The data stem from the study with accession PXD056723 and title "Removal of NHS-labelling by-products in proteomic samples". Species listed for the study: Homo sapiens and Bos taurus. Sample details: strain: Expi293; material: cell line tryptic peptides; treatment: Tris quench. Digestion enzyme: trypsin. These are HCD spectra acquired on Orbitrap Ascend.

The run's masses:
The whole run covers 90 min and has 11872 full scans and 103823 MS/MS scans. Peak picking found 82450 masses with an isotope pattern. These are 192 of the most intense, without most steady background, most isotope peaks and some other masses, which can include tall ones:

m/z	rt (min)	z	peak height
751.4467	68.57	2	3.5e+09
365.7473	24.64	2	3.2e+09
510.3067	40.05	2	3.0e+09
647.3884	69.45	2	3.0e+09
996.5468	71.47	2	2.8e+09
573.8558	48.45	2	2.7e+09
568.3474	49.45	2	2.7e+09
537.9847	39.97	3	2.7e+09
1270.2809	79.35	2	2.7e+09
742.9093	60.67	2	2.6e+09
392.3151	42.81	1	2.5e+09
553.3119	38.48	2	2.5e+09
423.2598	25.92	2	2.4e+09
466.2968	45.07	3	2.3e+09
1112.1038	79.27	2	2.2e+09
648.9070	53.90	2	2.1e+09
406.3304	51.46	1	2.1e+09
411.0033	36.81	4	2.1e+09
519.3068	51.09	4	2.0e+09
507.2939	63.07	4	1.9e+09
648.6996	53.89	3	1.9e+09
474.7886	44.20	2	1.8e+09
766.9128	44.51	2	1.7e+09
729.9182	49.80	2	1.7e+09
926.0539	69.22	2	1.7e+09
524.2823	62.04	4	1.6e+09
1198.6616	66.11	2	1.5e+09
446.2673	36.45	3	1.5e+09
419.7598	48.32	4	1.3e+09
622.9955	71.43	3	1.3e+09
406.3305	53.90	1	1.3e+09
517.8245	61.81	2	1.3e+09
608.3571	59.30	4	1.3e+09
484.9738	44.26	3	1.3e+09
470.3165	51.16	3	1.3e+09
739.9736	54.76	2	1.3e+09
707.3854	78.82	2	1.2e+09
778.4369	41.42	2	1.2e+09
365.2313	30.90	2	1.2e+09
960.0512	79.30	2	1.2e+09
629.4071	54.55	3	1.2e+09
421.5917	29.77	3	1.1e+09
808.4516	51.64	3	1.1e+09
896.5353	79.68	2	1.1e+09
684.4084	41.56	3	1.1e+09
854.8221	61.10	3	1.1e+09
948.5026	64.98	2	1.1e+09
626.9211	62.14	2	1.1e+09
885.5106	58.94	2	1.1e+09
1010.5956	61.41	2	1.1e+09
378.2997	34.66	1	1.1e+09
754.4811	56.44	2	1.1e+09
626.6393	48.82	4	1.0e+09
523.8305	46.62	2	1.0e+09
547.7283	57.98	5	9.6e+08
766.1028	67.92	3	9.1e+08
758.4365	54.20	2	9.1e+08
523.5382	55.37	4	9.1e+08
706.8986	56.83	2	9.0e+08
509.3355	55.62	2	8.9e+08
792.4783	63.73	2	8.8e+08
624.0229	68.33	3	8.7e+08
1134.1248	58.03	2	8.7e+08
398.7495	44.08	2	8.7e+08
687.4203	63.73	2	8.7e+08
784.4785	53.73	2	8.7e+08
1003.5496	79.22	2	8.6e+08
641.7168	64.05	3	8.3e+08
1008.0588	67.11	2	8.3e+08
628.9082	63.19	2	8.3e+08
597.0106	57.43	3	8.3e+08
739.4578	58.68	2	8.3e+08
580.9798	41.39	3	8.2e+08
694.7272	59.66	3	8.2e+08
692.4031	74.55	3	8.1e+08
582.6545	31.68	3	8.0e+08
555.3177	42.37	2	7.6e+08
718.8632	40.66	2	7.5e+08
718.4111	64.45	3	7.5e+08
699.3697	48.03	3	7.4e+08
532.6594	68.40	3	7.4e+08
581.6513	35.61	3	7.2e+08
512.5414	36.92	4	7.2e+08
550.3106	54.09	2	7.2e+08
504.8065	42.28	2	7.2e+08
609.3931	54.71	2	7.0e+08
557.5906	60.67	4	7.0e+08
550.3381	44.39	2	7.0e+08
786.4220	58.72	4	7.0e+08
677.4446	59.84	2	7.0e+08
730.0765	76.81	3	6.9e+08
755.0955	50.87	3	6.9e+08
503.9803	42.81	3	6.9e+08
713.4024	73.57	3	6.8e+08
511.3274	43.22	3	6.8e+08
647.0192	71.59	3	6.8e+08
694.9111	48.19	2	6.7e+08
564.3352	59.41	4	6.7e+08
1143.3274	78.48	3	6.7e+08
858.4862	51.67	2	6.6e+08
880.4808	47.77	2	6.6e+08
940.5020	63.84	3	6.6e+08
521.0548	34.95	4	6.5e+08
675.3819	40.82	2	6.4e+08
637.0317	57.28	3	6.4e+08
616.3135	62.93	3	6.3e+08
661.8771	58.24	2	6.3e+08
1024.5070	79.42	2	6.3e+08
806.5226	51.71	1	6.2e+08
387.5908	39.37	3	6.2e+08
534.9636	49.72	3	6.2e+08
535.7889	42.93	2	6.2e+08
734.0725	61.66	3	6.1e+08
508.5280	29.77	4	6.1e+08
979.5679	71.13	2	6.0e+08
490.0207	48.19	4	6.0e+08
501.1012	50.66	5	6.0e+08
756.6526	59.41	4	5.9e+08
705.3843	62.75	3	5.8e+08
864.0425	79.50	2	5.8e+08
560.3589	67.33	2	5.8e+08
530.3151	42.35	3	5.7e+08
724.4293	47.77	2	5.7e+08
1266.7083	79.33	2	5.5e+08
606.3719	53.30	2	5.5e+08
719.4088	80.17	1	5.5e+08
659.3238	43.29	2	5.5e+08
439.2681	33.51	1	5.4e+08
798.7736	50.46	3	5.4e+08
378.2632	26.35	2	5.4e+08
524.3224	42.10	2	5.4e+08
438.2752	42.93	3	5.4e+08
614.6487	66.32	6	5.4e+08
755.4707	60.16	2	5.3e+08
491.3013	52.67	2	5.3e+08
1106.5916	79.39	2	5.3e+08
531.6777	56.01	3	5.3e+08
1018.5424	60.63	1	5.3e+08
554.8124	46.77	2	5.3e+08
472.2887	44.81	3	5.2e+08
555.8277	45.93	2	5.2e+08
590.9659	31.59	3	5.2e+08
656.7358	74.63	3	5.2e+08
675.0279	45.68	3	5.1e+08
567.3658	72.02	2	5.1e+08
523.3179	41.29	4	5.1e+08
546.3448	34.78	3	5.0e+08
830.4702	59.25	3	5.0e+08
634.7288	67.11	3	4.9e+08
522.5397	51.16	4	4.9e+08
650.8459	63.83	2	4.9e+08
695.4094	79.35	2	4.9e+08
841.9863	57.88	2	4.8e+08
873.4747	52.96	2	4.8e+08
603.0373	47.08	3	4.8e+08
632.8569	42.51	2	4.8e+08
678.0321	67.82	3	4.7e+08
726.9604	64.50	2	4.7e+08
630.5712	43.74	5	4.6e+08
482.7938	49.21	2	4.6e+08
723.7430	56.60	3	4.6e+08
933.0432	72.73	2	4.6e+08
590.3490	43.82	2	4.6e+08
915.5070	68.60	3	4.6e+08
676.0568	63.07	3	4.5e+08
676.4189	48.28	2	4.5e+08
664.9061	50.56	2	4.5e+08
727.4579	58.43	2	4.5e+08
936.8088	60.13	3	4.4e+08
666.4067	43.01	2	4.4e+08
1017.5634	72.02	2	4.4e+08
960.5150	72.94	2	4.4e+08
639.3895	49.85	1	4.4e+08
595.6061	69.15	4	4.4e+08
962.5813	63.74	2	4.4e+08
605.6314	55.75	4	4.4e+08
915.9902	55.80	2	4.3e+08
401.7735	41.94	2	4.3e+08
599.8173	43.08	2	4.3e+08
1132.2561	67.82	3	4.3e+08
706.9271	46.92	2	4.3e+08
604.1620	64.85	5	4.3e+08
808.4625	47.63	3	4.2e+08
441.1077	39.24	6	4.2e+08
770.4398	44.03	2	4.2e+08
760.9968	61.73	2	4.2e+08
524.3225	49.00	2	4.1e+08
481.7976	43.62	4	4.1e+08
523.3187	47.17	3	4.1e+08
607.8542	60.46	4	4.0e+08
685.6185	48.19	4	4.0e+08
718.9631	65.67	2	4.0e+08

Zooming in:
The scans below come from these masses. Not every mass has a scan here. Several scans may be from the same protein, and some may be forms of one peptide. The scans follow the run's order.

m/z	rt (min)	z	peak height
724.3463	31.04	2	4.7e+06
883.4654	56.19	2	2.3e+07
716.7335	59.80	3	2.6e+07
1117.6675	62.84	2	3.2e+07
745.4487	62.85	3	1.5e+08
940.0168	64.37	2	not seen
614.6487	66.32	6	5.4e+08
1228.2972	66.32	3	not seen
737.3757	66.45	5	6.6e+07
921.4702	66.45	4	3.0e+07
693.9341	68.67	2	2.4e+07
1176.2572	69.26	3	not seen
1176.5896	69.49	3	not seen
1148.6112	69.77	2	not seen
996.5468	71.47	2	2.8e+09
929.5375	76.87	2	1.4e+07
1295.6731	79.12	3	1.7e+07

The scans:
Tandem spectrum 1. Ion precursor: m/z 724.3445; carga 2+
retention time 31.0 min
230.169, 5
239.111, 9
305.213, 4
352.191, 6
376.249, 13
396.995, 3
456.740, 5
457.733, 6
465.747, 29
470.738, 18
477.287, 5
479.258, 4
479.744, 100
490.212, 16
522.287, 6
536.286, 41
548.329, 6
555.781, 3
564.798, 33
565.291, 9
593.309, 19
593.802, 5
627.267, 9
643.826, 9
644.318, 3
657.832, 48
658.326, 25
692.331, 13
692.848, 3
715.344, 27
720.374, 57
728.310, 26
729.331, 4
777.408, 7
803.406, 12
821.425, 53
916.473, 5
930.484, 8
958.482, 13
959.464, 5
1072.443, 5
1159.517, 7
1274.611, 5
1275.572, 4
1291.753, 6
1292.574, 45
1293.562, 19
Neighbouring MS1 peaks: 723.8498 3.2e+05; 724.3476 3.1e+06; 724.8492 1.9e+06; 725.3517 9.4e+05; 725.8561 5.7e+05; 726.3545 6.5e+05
Assigned peaks: y5+ (490.212); y6+ (627.267); y7+ (728.310); y11+ (1072.443); b1+ (376.249); b2+ (477.287); b3+ (548.329); b5+ (720.374); b6+ (821.425); b7+ (958.482); b7++ (479.744); b8++ (536.286); b9++ (564.798); b10++ (593.309); b11++ (657.832); b6-H2O+ (803.406); b7-H2O++ (470.738); a7+ (930.484); prec-H2O++ (715.344); int. TH (239.111); cleaved tag (305.213)
Candidates:
* (tmtpro)-ATAGDTHLGGED	secure

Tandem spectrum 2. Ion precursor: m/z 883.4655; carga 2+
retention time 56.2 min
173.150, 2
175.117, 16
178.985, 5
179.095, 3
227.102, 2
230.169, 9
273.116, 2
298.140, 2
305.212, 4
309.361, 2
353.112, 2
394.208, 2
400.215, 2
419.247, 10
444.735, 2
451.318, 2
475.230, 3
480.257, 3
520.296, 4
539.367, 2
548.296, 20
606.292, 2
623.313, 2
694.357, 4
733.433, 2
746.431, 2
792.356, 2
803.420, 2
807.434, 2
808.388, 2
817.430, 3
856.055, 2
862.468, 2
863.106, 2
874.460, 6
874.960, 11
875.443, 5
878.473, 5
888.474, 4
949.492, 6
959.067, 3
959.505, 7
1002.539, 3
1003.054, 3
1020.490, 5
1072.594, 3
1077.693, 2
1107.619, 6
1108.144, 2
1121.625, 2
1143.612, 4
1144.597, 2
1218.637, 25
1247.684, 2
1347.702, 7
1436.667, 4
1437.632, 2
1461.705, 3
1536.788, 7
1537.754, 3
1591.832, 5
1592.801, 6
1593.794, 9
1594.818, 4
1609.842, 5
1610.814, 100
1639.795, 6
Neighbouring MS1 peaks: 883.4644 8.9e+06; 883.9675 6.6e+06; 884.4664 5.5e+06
Assigned peaks: y1+ (175.117); y5+ (623.313); y6+ (694.357); y7+ (807.434); y8+ (878.473); y9+ (949.492); y12+ (1218.637); y13+ (1347.702); b2+ (548.296); b5+ (817.430); b6+ (888.474); b7+ (959.505); b8+ (1072.594); b9+ (1143.612); b13+ (1591.832); y2-NH3+ (273.116); y5-NH3+ (606.292); y10-H2O+ (1002.539); a2+ (520.296); prec-H2O++ (874.460); prec-NH3++ (874.960); cleaved tag (305.212)
Candidates:
* (tmtpro)-NEPTAAAIAYGLDR	secure

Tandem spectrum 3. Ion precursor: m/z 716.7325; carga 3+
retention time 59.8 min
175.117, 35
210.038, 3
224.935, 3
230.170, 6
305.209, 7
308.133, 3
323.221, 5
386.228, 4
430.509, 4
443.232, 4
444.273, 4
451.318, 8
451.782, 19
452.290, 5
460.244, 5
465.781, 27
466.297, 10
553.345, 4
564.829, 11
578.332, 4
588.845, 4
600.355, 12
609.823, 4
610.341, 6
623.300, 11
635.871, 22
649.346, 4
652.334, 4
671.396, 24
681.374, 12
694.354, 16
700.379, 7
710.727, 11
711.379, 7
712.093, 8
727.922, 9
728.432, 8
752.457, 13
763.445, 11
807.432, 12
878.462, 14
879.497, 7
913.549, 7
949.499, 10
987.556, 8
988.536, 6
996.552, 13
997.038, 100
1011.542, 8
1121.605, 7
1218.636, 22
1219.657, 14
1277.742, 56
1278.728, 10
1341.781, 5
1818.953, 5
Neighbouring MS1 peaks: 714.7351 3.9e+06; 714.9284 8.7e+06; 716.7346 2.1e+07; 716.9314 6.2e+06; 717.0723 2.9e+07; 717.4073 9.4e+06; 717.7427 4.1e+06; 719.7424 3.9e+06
Relative to scan 2, this peptide measures about 382.26 Da heavier. The peaks in common include scan 2's y1+, y5+, y6+, y7+, y8+, y9+ and y12+. Moved by the same mass: that scan's b7+ to 1341.781 (b10+ here).
Assigned peaks: y1+ (175.117); y4+ (460.244); y5+ (623.300); y6+ (694.354); y7+ (807.432); y8+ (878.462); y9+ (949.499); y11+ (1121.605); y12+ (1218.636); y12++ (609.823); b5++ (465.781); b7++ (564.829); b8++ (600.355); b9++ (635.871); b10+ (1341.781); b10++ (671.396); b11++ (727.922); b12++ (763.445); b16++ (987.556); y4-NH3+ (443.232); b5-NH3+ (913.549); prec-H2O+++ (710.727); cleaved tag (305.209)
Candidates:
* (tmtpro)-RIINEPTAAAIAYGLDR	secure

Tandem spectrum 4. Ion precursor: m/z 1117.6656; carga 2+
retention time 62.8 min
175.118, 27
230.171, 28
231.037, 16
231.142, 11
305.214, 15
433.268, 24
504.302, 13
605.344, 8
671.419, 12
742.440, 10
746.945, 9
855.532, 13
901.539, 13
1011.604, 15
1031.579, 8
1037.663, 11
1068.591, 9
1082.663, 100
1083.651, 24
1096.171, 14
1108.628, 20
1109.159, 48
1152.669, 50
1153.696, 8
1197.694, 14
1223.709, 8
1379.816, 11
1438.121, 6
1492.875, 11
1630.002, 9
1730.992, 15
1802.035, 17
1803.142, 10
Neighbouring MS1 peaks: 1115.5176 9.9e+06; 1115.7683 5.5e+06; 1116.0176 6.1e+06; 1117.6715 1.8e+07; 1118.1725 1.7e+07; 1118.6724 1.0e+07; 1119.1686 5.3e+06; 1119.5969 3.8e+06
Assigned peaks: y1+ (175.118); y6+ (671.419); y7+ (742.440); y8+ (855.532); y11+ (1082.663); y12+ (1197.694); y13+ (1630.002); y15++ (901.539); b1+ (433.268); b2+ (504.302); b3+ (605.344); b4+ (1037.663); b5+ (1152.669); b6+ (1223.709); b8+ (1379.816); b9+ (1492.875); b9++ (746.945); prec-NH3++ (1109.159); cleaved tag (305.214)
Candidates:
* (tmtpro)-QATK(tmtpro)DAGVIAGLNVLR	secure

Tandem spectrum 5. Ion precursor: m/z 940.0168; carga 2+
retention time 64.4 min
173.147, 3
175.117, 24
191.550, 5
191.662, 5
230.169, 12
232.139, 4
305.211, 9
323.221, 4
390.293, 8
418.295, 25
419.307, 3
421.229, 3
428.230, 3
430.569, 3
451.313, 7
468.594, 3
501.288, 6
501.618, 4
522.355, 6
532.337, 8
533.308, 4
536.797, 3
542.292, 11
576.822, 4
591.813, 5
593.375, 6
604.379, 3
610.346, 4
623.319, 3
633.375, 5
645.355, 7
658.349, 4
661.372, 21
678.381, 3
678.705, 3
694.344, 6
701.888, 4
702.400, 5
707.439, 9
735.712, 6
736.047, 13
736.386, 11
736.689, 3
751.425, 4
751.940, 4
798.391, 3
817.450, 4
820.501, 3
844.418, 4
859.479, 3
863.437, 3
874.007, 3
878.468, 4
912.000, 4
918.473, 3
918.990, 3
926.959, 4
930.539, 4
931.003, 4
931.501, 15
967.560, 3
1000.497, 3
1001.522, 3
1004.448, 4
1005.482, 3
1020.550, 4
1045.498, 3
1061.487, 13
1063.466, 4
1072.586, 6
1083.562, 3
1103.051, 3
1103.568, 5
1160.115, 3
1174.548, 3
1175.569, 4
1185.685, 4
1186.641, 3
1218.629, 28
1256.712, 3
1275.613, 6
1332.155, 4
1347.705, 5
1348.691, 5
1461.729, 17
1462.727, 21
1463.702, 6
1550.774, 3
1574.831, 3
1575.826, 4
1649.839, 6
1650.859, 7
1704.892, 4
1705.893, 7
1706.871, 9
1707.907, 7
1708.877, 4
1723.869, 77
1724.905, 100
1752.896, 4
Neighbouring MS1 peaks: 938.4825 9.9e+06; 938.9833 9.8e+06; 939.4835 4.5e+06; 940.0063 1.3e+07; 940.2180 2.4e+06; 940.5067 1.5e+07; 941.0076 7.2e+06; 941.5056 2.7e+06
Relative to scan 2, this peptide measures about 113.10 Da heavier. Shared peaks include that scan's y1+, y5+, y6+, y8+, y12+ and y13+. Shifted by that mass: that scan's b5+ to 930.539 (b6+ here), b7+ to 1072.586 (b8+ here), b8+ to 1185.685 (b9+ here), b9+ to 1256.712 (b10+ here).
Assigned peaks: y1+ (175.117); y5+ (623.319); y6+ (694.344); y8+ (878.468); y10+ (1020.550); y12+ (1218.629); y13+ (1347.705); y14+ (1461.729); b1+ (418.295); b2+ (532.337); b3+ (661.372); b5+ (859.479); b6+ (930.539); b8+ (1072.586); b9+ (1185.685); b10+ (1256.712); b14+ (1704.892); y11-H2O+ (1103.568); a3+ (633.375); prec-H2O++ (931.003); prec-NH3++ (931.501); cleaved tag (305.211); y14+ iso1 (1462.727); b14+ iso1 (1705.893)
Candidates:
* (tmtpro)-INEPTAAAIAYGLDR	probable

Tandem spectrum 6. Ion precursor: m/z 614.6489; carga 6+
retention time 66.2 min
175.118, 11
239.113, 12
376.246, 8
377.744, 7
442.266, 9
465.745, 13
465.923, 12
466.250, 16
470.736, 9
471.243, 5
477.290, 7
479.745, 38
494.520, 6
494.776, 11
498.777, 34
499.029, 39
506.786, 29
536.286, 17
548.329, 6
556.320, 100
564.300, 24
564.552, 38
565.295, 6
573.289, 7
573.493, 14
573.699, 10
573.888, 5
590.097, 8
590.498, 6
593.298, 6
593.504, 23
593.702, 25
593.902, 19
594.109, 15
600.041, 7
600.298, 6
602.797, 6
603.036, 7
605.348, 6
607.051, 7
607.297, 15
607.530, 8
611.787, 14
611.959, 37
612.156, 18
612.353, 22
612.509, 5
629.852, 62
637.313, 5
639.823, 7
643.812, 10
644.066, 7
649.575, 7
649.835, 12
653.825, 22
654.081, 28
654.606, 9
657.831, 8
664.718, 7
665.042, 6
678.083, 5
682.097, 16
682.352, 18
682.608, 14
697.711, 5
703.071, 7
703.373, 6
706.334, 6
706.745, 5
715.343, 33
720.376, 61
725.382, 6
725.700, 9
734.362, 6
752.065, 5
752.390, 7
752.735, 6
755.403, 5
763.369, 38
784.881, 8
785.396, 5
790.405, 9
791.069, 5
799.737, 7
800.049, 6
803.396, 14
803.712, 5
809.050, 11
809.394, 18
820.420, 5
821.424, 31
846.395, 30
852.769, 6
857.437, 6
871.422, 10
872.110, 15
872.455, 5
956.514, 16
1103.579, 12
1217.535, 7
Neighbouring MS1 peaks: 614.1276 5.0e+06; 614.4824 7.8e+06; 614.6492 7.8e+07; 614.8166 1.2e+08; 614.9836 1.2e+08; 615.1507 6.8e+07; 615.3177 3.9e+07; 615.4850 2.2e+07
Against scan 1, this peptide measures about 2235.18 Da heavier. Recurring here: scan 1's b2+, b3+, b5+, b6+, b7++, b8++, b10++ and b11++.
Assigned peaks: y1+ (175.118); y3++ (377.744); y4++ (442.266); y5++ (506.786); y6++ (556.320); y7++ (629.852); y8+++ (465.923); y9++ (755.403); y15+++ (752.065); y16+++ (790.405); b1+ (376.246); b2+ (477.290); b3+ (548.329); b4+ (605.348); b5+ (720.376); b6+ (821.424); b7++ (479.745); b8++ (536.286); b10++ (593.298); b11++ (657.831); b12++ (715.343); b14++ (846.395); b19+++ (763.369); b20+++ (809.050); b7-H2O++ (470.736); b12-H2O++ (706.334)
Candidates:
* (tmtpro)-ATAGDTHLGGEDFDNRLVNHFVEEFK(tmtpro)R	secure

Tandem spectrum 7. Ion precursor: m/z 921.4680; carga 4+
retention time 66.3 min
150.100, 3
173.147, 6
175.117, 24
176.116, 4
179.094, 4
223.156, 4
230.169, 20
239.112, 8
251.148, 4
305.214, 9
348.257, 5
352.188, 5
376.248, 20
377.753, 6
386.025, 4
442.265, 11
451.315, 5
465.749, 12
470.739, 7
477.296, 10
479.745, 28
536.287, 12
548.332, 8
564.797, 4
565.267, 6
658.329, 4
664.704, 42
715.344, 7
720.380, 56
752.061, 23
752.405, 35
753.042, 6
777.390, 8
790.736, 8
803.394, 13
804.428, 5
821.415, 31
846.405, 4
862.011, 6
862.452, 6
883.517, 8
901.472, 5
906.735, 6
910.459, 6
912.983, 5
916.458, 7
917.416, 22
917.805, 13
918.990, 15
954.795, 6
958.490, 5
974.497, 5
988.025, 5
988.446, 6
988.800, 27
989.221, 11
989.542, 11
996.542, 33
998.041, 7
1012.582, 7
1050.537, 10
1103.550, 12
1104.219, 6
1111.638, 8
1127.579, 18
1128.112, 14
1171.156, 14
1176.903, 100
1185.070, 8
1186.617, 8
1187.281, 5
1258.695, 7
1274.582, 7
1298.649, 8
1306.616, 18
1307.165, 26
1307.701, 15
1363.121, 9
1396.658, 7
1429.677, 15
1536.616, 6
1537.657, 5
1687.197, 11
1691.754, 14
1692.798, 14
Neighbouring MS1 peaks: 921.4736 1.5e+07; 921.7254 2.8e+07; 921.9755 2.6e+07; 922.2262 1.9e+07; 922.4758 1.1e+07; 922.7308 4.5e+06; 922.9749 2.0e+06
Same neutral mass as scan 6, in a different charge state and at about the same time. Shared peaks include that scan's b7++, b8++, b12++, b14++, y1+, y3++, y4++ and y15+++.
Assigned peaks: y1+ (175.117); y3++ (377.753); y4+ (883.517); y4++ (442.265); y5+ (1012.582); y6+ (1111.638); y7+ (1258.695); y13++ (996.542); y13+++ (664.704); y15++ (1127.579); y15+++ (752.061); b1+ (376.248); b2+ (477.296); b3+ (548.332); b5+ (720.380); b6+ (821.415); b7+ (958.490); b7++ (479.745); b8++ (536.287); b9++ (564.797); b12+ (1429.677); b12++ (715.344); b14+ (1691.754); b14++ (846.405); y13-NH3++ (988.025); b7-H2O++ (470.739); a1+ (348.257); cleaved tag (305.214)
Candidates:
* (tmtpro)-ATAGDTHLGGEDFDNRLVNHFVEEFK(tmtpro)R	secure

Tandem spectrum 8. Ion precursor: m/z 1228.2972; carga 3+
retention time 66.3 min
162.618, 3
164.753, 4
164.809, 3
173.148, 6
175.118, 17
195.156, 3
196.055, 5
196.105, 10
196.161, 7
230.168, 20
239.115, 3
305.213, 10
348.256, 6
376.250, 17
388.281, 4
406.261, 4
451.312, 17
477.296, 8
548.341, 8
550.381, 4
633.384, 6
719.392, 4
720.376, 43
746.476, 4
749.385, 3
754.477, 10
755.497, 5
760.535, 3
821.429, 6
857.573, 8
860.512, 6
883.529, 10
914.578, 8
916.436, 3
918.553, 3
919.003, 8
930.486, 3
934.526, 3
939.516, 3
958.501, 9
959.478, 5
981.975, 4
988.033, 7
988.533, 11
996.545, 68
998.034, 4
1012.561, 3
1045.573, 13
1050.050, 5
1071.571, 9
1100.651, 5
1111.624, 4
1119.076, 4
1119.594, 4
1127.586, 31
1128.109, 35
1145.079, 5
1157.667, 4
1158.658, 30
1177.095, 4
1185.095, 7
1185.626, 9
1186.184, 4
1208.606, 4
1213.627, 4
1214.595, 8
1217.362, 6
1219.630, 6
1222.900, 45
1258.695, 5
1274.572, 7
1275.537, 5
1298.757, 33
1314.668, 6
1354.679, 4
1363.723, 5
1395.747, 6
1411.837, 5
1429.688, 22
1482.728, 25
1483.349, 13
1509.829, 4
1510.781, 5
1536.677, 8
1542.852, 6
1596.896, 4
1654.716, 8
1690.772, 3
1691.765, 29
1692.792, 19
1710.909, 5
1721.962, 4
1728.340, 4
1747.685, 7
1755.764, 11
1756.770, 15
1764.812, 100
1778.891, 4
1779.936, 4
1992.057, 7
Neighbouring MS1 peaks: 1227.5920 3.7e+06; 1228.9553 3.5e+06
Same neutral mass as scan 6, at another charge and at about the same time. Recurring here: scan 6's b1+, b2+, b3+, b5+, b6+ and y1+.
Assigned peaks: y1+ (175.118); y3+ (754.477); y4+ (883.529); y5+ (1012.561); y6+ (1111.624); y7+ (1258.695); y8+ (1395.747); y9+ (1509.829); y11+ (1721.962); y12++ (939.516); y13++ (996.545); y15++ (1127.586); y16++ (1185.095); b1+ (376.250); b2+ (477.296); b3+ (548.341); b5+ (720.376); b6+ (821.429); b7+ (958.501); b8+ (1071.571); b10+ (1185.626); b11+ (1314.668); b12+ (1429.688); b14+ (1691.765); y13-NH3++ (988.033); y14-NH3++ (1045.573); y15-NH3++ (1119.076); y20-NH3++ (1354.679); a1+ (348.256); a7+ (930.486); cleaved tag (305.213); y13-NH3++ iso1 (988.533)
Candidates:
* (tmtpro)-ATAGDTHLGGEDFDNRLVNHFVEEFK(tmtpro)R	secure
Likely interfering peptide: (tmtpro)-TLNINGQIPTGEGPPLVK(tmtpro) [z=2] - y2+ (550.381); b3+ (633.384); y5+ (857.573); b5+ (860.512); y8+ (1100.651); y10+ (1298.757); y11+ (1411.837)

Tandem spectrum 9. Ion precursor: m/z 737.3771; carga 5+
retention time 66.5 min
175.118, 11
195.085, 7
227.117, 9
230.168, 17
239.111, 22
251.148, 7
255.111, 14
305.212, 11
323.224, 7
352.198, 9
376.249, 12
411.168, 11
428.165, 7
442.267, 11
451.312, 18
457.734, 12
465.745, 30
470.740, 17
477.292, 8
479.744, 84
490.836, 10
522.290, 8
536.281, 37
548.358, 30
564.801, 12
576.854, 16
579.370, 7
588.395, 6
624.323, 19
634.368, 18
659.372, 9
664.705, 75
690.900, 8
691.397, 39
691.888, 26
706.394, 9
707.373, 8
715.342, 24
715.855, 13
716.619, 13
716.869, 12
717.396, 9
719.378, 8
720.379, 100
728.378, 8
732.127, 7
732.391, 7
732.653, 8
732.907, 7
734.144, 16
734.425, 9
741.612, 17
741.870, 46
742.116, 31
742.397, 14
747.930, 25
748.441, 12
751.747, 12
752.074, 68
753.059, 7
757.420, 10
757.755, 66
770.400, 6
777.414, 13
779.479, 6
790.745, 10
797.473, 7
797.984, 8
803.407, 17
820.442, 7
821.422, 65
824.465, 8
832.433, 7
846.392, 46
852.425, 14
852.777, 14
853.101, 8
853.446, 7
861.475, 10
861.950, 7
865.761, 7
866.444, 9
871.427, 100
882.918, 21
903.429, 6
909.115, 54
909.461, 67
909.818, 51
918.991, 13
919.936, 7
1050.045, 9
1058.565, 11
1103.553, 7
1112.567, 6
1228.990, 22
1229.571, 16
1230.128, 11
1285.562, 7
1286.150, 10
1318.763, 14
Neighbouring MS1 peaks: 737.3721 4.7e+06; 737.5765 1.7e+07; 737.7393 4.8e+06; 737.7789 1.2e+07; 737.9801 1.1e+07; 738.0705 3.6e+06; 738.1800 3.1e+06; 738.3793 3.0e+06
The same neutral mass as scan 6, in a different charge state and at about the same time. Recurring here: that scan's b6+, b7++, b8++, b12++, b14++, y1+, y4++ and y15+++.
Assigned peaks: y1+ (175.118); y4++ (442.267); y11++ (861.475); y13+++ (664.705); y15+++ (752.074); y18+++ (852.425); y19+++ (871.427); y20+++ (909.115); b1+ (376.249); b2+ (477.292); b5+ (720.379); b6+ (821.422); b7++ (479.744); b8++ (536.281); b9++ (564.801); b12++ (715.342); b14++ (846.392); b15++ (903.429); b6-H2O+ (803.407); b7-H2O++ (470.740); int. THL (352.198); cleaved tag (305.212)
Candidates:
* (tmtpro)-ATAGDTHLGGEDFDNRLVNHFVEEFK(tmtpro)R	secure

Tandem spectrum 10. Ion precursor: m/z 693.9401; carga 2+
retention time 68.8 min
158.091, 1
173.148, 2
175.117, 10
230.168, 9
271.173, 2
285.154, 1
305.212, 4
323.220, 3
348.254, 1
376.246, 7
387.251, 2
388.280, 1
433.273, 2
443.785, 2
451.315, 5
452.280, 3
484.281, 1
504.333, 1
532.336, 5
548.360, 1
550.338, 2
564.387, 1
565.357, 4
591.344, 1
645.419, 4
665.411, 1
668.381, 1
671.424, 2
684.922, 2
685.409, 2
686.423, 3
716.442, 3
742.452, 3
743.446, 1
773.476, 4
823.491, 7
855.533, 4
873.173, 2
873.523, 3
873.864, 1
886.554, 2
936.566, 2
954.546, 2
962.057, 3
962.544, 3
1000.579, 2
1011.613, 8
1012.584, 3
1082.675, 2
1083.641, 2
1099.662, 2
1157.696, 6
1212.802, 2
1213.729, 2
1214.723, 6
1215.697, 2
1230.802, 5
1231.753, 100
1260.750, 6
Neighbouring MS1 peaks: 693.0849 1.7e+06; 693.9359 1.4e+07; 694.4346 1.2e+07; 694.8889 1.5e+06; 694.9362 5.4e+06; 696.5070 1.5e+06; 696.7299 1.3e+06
Compared with scan 4, the neutral mass is about 847.45 Da lighter. The peaks in common include scan 4's y1+, y6+, y7+ and y8+. Moved by the same mass: that scan's b9+ to 645.419 (b4+ here).
Assigned peaks: y1+ (175.117); y6+ (671.424); y7+ (742.452); y8+ (855.533); y10+ (1011.613); b1+ (376.246); b2+ (433.273); b3+ (532.336); b4+ (645.419); b5+ (716.442); b6+ (773.476); b7+ (886.554); b9+ (1099.662); y1-NH3+ (158.091); y2-NH3+ (271.173); y4-NH3+ (484.281); a1+ (348.254); a3+ (504.333); prec-H2O++ (684.922); prec-NH3++ (685.409); int. GLN (285.154); cleaved tag (305.212)
Candidates:
* (tmtpro)-AGVIAGLNVLR	probable

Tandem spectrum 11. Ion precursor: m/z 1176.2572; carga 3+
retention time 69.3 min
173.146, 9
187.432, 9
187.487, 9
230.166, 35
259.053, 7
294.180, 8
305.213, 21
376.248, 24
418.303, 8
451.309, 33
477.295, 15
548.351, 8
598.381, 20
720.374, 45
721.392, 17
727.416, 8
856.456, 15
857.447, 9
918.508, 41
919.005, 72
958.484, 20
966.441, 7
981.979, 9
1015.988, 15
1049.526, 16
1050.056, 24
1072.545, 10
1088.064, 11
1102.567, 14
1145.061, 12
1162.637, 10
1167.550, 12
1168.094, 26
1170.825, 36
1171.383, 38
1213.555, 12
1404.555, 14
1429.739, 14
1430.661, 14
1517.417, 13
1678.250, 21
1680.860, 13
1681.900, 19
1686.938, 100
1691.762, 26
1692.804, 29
Relative to scan 7, this peptide measures about 156.09 Da lighter. Recurring here: that scan's b1+, b2+, b5+, b7+ and b14+. Moved by the same mass, divided by the ion's charge: scan 7's y4+ to 727.416 (y3+ here), y13++ to 918.508 (y12++ here), y15++ to 1049.526 (y14++ here).
Assigned peaks: y1+ (451.309); y2+ (598.381); y3+ (727.416); y4+ (856.456); y12++ (918.508); y14++ (1049.526); b1+ (376.248); b2+ (477.295); b5+ (720.374); b7+ (958.484); b14+ (1691.762); cleaved tag (305.213); y12++ iso1 (919.005)
Candidates:
* (tmtpro)-ATAGDTHLGGEDFDNRLVNHFVEEFK(tmtpro)	uncertain

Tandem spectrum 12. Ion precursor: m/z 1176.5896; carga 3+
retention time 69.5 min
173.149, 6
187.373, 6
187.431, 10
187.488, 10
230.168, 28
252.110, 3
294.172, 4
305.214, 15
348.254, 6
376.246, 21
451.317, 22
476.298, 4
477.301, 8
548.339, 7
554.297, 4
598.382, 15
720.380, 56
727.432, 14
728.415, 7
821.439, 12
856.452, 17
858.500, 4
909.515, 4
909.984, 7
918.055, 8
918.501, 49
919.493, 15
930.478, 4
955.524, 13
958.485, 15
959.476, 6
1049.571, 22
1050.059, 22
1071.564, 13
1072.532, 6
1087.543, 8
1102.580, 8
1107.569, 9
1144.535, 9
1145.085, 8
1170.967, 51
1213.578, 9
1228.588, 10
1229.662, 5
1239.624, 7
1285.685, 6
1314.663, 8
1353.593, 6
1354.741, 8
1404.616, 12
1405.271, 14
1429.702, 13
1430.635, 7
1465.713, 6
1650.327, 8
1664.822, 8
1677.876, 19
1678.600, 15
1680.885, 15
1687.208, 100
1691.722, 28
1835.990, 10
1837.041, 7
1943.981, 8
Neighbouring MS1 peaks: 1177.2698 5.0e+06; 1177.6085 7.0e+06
Assigned peaks: y1+ (451.317); y2+ (598.382); y3+ (727.432); y4+ (856.452); y5+ (955.524); y12+ (1835.990); y12++ (918.501); y14++ (1049.571); y18++ (1228.588); b1+ (376.246); b2+ (477.301); b3+ (548.339); b5+ (720.380); b6+ (821.439); b7+ (958.485); b8+ (1071.564); b11+ (1314.663); b12+ (1429.702); b18++ (1087.543); b19++ (1144.535); y12-H2O++ (909.515); y12-NH3++ (909.984); a1+ (348.254); cleaved tag (305.214)
Candidates:
* (tmtpro)-ATAGDTHLGGEDFDNRLVNHFVEEFK(tmtpro) selected as M+1	secure

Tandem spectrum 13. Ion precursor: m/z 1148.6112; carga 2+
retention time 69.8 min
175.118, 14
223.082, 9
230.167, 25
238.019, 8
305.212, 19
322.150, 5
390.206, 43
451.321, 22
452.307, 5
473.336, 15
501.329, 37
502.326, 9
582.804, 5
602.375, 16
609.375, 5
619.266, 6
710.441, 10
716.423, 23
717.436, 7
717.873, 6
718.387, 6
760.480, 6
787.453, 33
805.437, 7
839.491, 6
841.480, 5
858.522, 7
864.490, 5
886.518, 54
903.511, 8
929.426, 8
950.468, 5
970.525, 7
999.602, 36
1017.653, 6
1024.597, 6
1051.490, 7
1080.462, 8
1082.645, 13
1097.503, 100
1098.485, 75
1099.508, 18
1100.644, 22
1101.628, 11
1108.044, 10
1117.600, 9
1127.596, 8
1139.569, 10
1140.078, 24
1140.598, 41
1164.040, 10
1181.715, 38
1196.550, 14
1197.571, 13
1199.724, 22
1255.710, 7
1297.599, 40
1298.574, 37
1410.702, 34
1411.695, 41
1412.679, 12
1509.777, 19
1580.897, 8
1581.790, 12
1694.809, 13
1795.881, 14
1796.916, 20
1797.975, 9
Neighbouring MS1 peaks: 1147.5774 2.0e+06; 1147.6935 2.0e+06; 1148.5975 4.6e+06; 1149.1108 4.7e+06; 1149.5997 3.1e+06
Assigned peaks: y1+ (175.118); y3+ (390.206); y5+ (619.266); y9+ (1097.503); y10+ (1196.550); y11+ (1297.599); y12+ (1410.702); y13+ (1509.777); y15+ (1694.809); y16+ (1795.881); b2+ (501.329); b3+ (602.375); b4+ (716.423); b5+ (787.453); b6+ (886.518); b7+ (999.602); b8+ (1100.644); b9+ (1199.724); y9-NH3+ (1080.462); b8-H2O+ (1082.645); b9-H2O+ (1181.715); a2+ (473.336); prec-NH3++ (1140.078); cleaved tag (305.212); y12+ iso1 (1411.695)
Candidates:
* (tmtpro)-PVTNAVITVPAYFNDSQR	secure

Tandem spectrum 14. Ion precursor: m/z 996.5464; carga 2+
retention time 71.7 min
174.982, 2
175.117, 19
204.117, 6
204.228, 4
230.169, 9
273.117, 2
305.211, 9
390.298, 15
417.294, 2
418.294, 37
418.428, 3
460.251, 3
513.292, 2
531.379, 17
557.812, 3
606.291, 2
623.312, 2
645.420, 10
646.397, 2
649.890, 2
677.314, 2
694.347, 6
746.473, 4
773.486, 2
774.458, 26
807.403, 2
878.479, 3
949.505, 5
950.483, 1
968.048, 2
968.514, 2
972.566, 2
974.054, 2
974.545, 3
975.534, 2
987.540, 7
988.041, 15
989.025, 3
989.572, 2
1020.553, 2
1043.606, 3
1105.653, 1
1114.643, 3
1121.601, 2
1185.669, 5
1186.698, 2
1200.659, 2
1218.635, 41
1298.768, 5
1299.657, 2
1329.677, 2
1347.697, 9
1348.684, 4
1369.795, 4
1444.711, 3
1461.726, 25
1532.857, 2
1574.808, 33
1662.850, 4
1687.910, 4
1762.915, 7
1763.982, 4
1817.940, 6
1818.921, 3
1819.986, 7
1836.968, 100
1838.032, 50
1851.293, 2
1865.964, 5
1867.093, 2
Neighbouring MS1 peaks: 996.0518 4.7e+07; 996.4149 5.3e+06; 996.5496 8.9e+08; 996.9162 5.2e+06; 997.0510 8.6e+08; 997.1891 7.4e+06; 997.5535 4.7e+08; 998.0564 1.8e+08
Relative to scan 5, the neutral mass is about 113.06 Da heavier. Recurring here: scan 5's y1+, y5+, y6+, y8+, y10+, y12+, y13+ and y14+. Moved by the same mass: that scan's b6+ to 1043.606 (b7+ here), b8+ to 1185.669 (b9+ here), b9+ to 1298.768 (b10+ here), b10+ to 1369.795 (b11+ here).
Assigned peaks: y1+ (175.117); y4+ (460.251); y5+ (623.312); y6+ (694.347); y8+ (878.479); y9+ (949.505); y10+ (1020.553); y11+ (1121.601); y12+ (1218.635); y13+ (1347.697); y14+ (1461.726); y15+ (1574.808); b1+ (418.294); b2+ (531.379); b3+ (645.420); b4+ (774.458); b6+ (972.566); b7+ (1043.606); b8+ (1114.643); b9+ (1185.669); b10+ (1298.768); b11+ (1369.795); b12+ (1532.857); y2-NH3+ (273.117); y5-NH3+ (606.291); y6-NH3+ (677.314); y12-H2O+ (1200.659); y13-H2O+ (1329.677); y14-NH3+ (1444.711); a1+ (390.298); a4+ (746.473); prec-H2O++ (987.540); prec-NH3++ (988.041); cleaved tag (305.211)
Candidates:
* (tmtpro)-IINEPTAAAIAYGLDR	secure

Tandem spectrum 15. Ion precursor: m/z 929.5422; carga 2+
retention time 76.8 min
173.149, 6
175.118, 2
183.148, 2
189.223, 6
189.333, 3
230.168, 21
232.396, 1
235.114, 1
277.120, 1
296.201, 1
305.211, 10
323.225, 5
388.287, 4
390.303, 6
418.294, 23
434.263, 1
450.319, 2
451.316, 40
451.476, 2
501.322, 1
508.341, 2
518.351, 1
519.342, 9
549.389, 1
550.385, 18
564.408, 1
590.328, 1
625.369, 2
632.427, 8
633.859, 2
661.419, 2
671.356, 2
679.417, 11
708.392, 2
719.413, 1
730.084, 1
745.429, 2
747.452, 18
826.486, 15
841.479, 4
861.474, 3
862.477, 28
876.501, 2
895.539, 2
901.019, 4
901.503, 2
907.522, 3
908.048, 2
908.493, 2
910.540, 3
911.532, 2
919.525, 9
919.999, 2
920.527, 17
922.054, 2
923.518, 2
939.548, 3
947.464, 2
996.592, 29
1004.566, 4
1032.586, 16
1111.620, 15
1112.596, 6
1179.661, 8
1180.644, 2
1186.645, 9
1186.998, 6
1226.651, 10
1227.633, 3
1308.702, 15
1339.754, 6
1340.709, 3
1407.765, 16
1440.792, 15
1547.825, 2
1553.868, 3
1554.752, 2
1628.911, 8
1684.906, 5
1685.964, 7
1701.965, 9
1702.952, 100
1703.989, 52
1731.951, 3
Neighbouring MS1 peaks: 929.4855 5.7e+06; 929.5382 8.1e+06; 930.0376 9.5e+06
Assigned peaks: y1+ (451.316); y2+ (550.385); y3+ (679.417); y4+ (826.486); y6+ (996.592); y7+ (1111.620); y8+ (1226.651); y9+ (1339.754); y10+ (1440.792); b1+ (418.294); b2+ (519.342); b3+ (632.427); b4+ (747.452); b5+ (862.477); b7+ (1032.586); b8+ (1179.661); b9+ (1308.702); b10+ (1407.765); y3-H2O+ (661.419); b6-H2O+ (901.503); a1+ (390.303); prec-H2O++ (920.527); cleaved tag (305.211)
Candidates:
* (tmtpro)-LTIDDGIFEVK(tmtpro)	probable

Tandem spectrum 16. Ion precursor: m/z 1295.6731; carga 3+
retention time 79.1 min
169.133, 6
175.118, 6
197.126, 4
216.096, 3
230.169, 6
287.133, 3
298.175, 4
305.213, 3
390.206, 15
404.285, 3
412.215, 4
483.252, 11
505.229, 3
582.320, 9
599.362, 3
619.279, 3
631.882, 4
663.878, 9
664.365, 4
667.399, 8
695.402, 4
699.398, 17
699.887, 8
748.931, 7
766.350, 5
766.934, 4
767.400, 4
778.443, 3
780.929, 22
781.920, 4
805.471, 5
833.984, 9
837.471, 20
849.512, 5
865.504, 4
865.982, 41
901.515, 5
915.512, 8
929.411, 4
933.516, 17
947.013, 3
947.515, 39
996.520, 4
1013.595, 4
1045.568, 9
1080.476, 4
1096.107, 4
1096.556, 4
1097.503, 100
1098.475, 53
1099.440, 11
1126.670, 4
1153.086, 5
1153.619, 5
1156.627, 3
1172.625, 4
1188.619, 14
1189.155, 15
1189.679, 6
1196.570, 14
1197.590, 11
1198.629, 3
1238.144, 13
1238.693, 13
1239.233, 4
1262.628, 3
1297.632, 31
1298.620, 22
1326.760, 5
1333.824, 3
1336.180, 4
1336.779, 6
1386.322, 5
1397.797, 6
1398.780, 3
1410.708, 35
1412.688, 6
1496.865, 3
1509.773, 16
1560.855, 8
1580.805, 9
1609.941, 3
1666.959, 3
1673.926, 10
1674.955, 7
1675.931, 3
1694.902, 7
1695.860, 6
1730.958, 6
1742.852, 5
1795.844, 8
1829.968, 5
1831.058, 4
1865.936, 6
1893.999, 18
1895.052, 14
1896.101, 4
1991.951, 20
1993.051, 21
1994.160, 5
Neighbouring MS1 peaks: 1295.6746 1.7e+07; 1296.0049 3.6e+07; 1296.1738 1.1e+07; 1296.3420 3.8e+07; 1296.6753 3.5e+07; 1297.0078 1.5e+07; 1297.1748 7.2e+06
Against scan 13, the neutral mass is about 1588.79 Da heavier. Shared peaks include that scan's y1+, y3+, y5+, y9+, y10+, y12+ and y13+.
Assigned peaks: y1+ (175.118); y3+ (390.206); y4+ (505.229); y5+ (619.279); y6+ (766.350); y7+ (929.411); y9+ (1097.503); y10+ (1196.570); y11+ (1297.632); y12+ (1410.708); y13+ (1509.773); y14+ (1580.805); y18++ (996.520); b3+ (1013.595); b4+ (1126.670); b5++ (599.362); b6+ (1326.760); b6++ (663.878); b7+ (1397.797); b7++ (699.398); b8+ (1560.855); b8++ (780.929); b9+ (1673.926); b9++ (837.471); b10+ (1730.958); b10++ (865.982); b11+ (1893.999); b11++ (947.515); b13++ (1045.568); b14++ (1096.107); b16++ (1188.619); y9-NH3+ (1080.476); y24-NH3++ (1336.180); b8-CH4SO+ (1496.865); b9-CH4SO+ (1609.941); b10-CH4SO+ (1666.959); int. PV-CO (169.133); int. PV (197.126); int. TN (216.096); int. TNA (287.133); int. PVT (298.175); int. PVTN (412.215); int. PVTNA (483.252); int. PVTNAV (582.320); cleaved tag (305.213)
Candidates:
* (tmtpro)-M(ox)K(tmtpro)EIAEAYLGYPVTNAVITVPAYFNDSQR	secure

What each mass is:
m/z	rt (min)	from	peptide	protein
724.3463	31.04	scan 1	(tmtpro)-ATAGDTHLGGED	HSPA1A (or a close relative)
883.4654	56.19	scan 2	(tmtpro)-NEPTAAAIAYGLDR	HSPA1A (or a close relative)
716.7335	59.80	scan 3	(tmtpro)-RIINEPTAAAIAYGLDR	HSPA1A (or a close relative)
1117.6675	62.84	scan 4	(tmtpro)-QATK(tmtpro)DAGVIAGLNVLR	HSPA1A (or a close relative)
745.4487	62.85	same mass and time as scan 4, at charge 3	(tmtpro)-QATK(tmtpro)DAGVIAGLNVLR	HSPA1A (or a close relative)
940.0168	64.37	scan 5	(tmtpro)-INEPTAAAIAYGLDR	HSPA1A (or a close relative)
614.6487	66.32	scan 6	(tmtpro)-ATAGDTHLGGEDFDNRLVNHFVEEFK(tmtpro)R	HSPA1A (or a close relative)
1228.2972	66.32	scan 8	(tmtpro)-ATAGDTHLGGEDFDNRLVNHFVEEFK(tmtpro)R	HSPA1A (or a close relative)
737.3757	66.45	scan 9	(tmtpro)-ATAGDTHLGGEDFDNRLVNHFVEEFK(tmtpro)R	HSPA1A (or a close relative)
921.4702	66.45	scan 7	(tmtpro)-ATAGDTHLGGEDFDNRLVNHFVEEFK(tmtpro)R	HSPA1A (or a close relative)
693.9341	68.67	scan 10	(tmtpro)-AGVIAGLNVLR	HSPA1A (or a close relative)
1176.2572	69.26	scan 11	(tmtpro)-ATAGDTHLGGEDFDNRLVNHFVEEFK(tmtpro) (uncertain)	HSPA1A (or a close relative), if the peptide is right
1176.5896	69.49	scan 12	(tmtpro)-ATAGDTHLGGEDFDNRLVNHFVEEFK(tmtpro) selected as M+1	HSPA1A (or a close relative)
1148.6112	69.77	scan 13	(tmtpro)-PVTNAVITVPAYFNDSQR	HSPA1A (or a close relative)
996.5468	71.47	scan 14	(tmtpro)-IINEPTAAAIAYGLDR	HSPA1A (or a close relative)
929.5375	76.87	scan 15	(tmtpro)-LTIDDGIFEVK(tmtpro)	HSPA1A (or a close relative)
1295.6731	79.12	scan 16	(tmtpro)-M(ox)K(tmtpro)EIAEAYLGYPVTNAVITVPAYFNDSQR	HSPA1A

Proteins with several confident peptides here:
- Scans 1, 2, 3, 4, 5, 6, 7, 8, 9, 10, 12, 13, 14, 15 and 16: 12 peptides of Heat shock 70 kDa protein 1A (HSPA1A, P0DMV8). These scans cover residues 127-187 and 210-247 of its 641 residues. 11 of the peptides could also come from a close relative. Scan 11 may belong here too.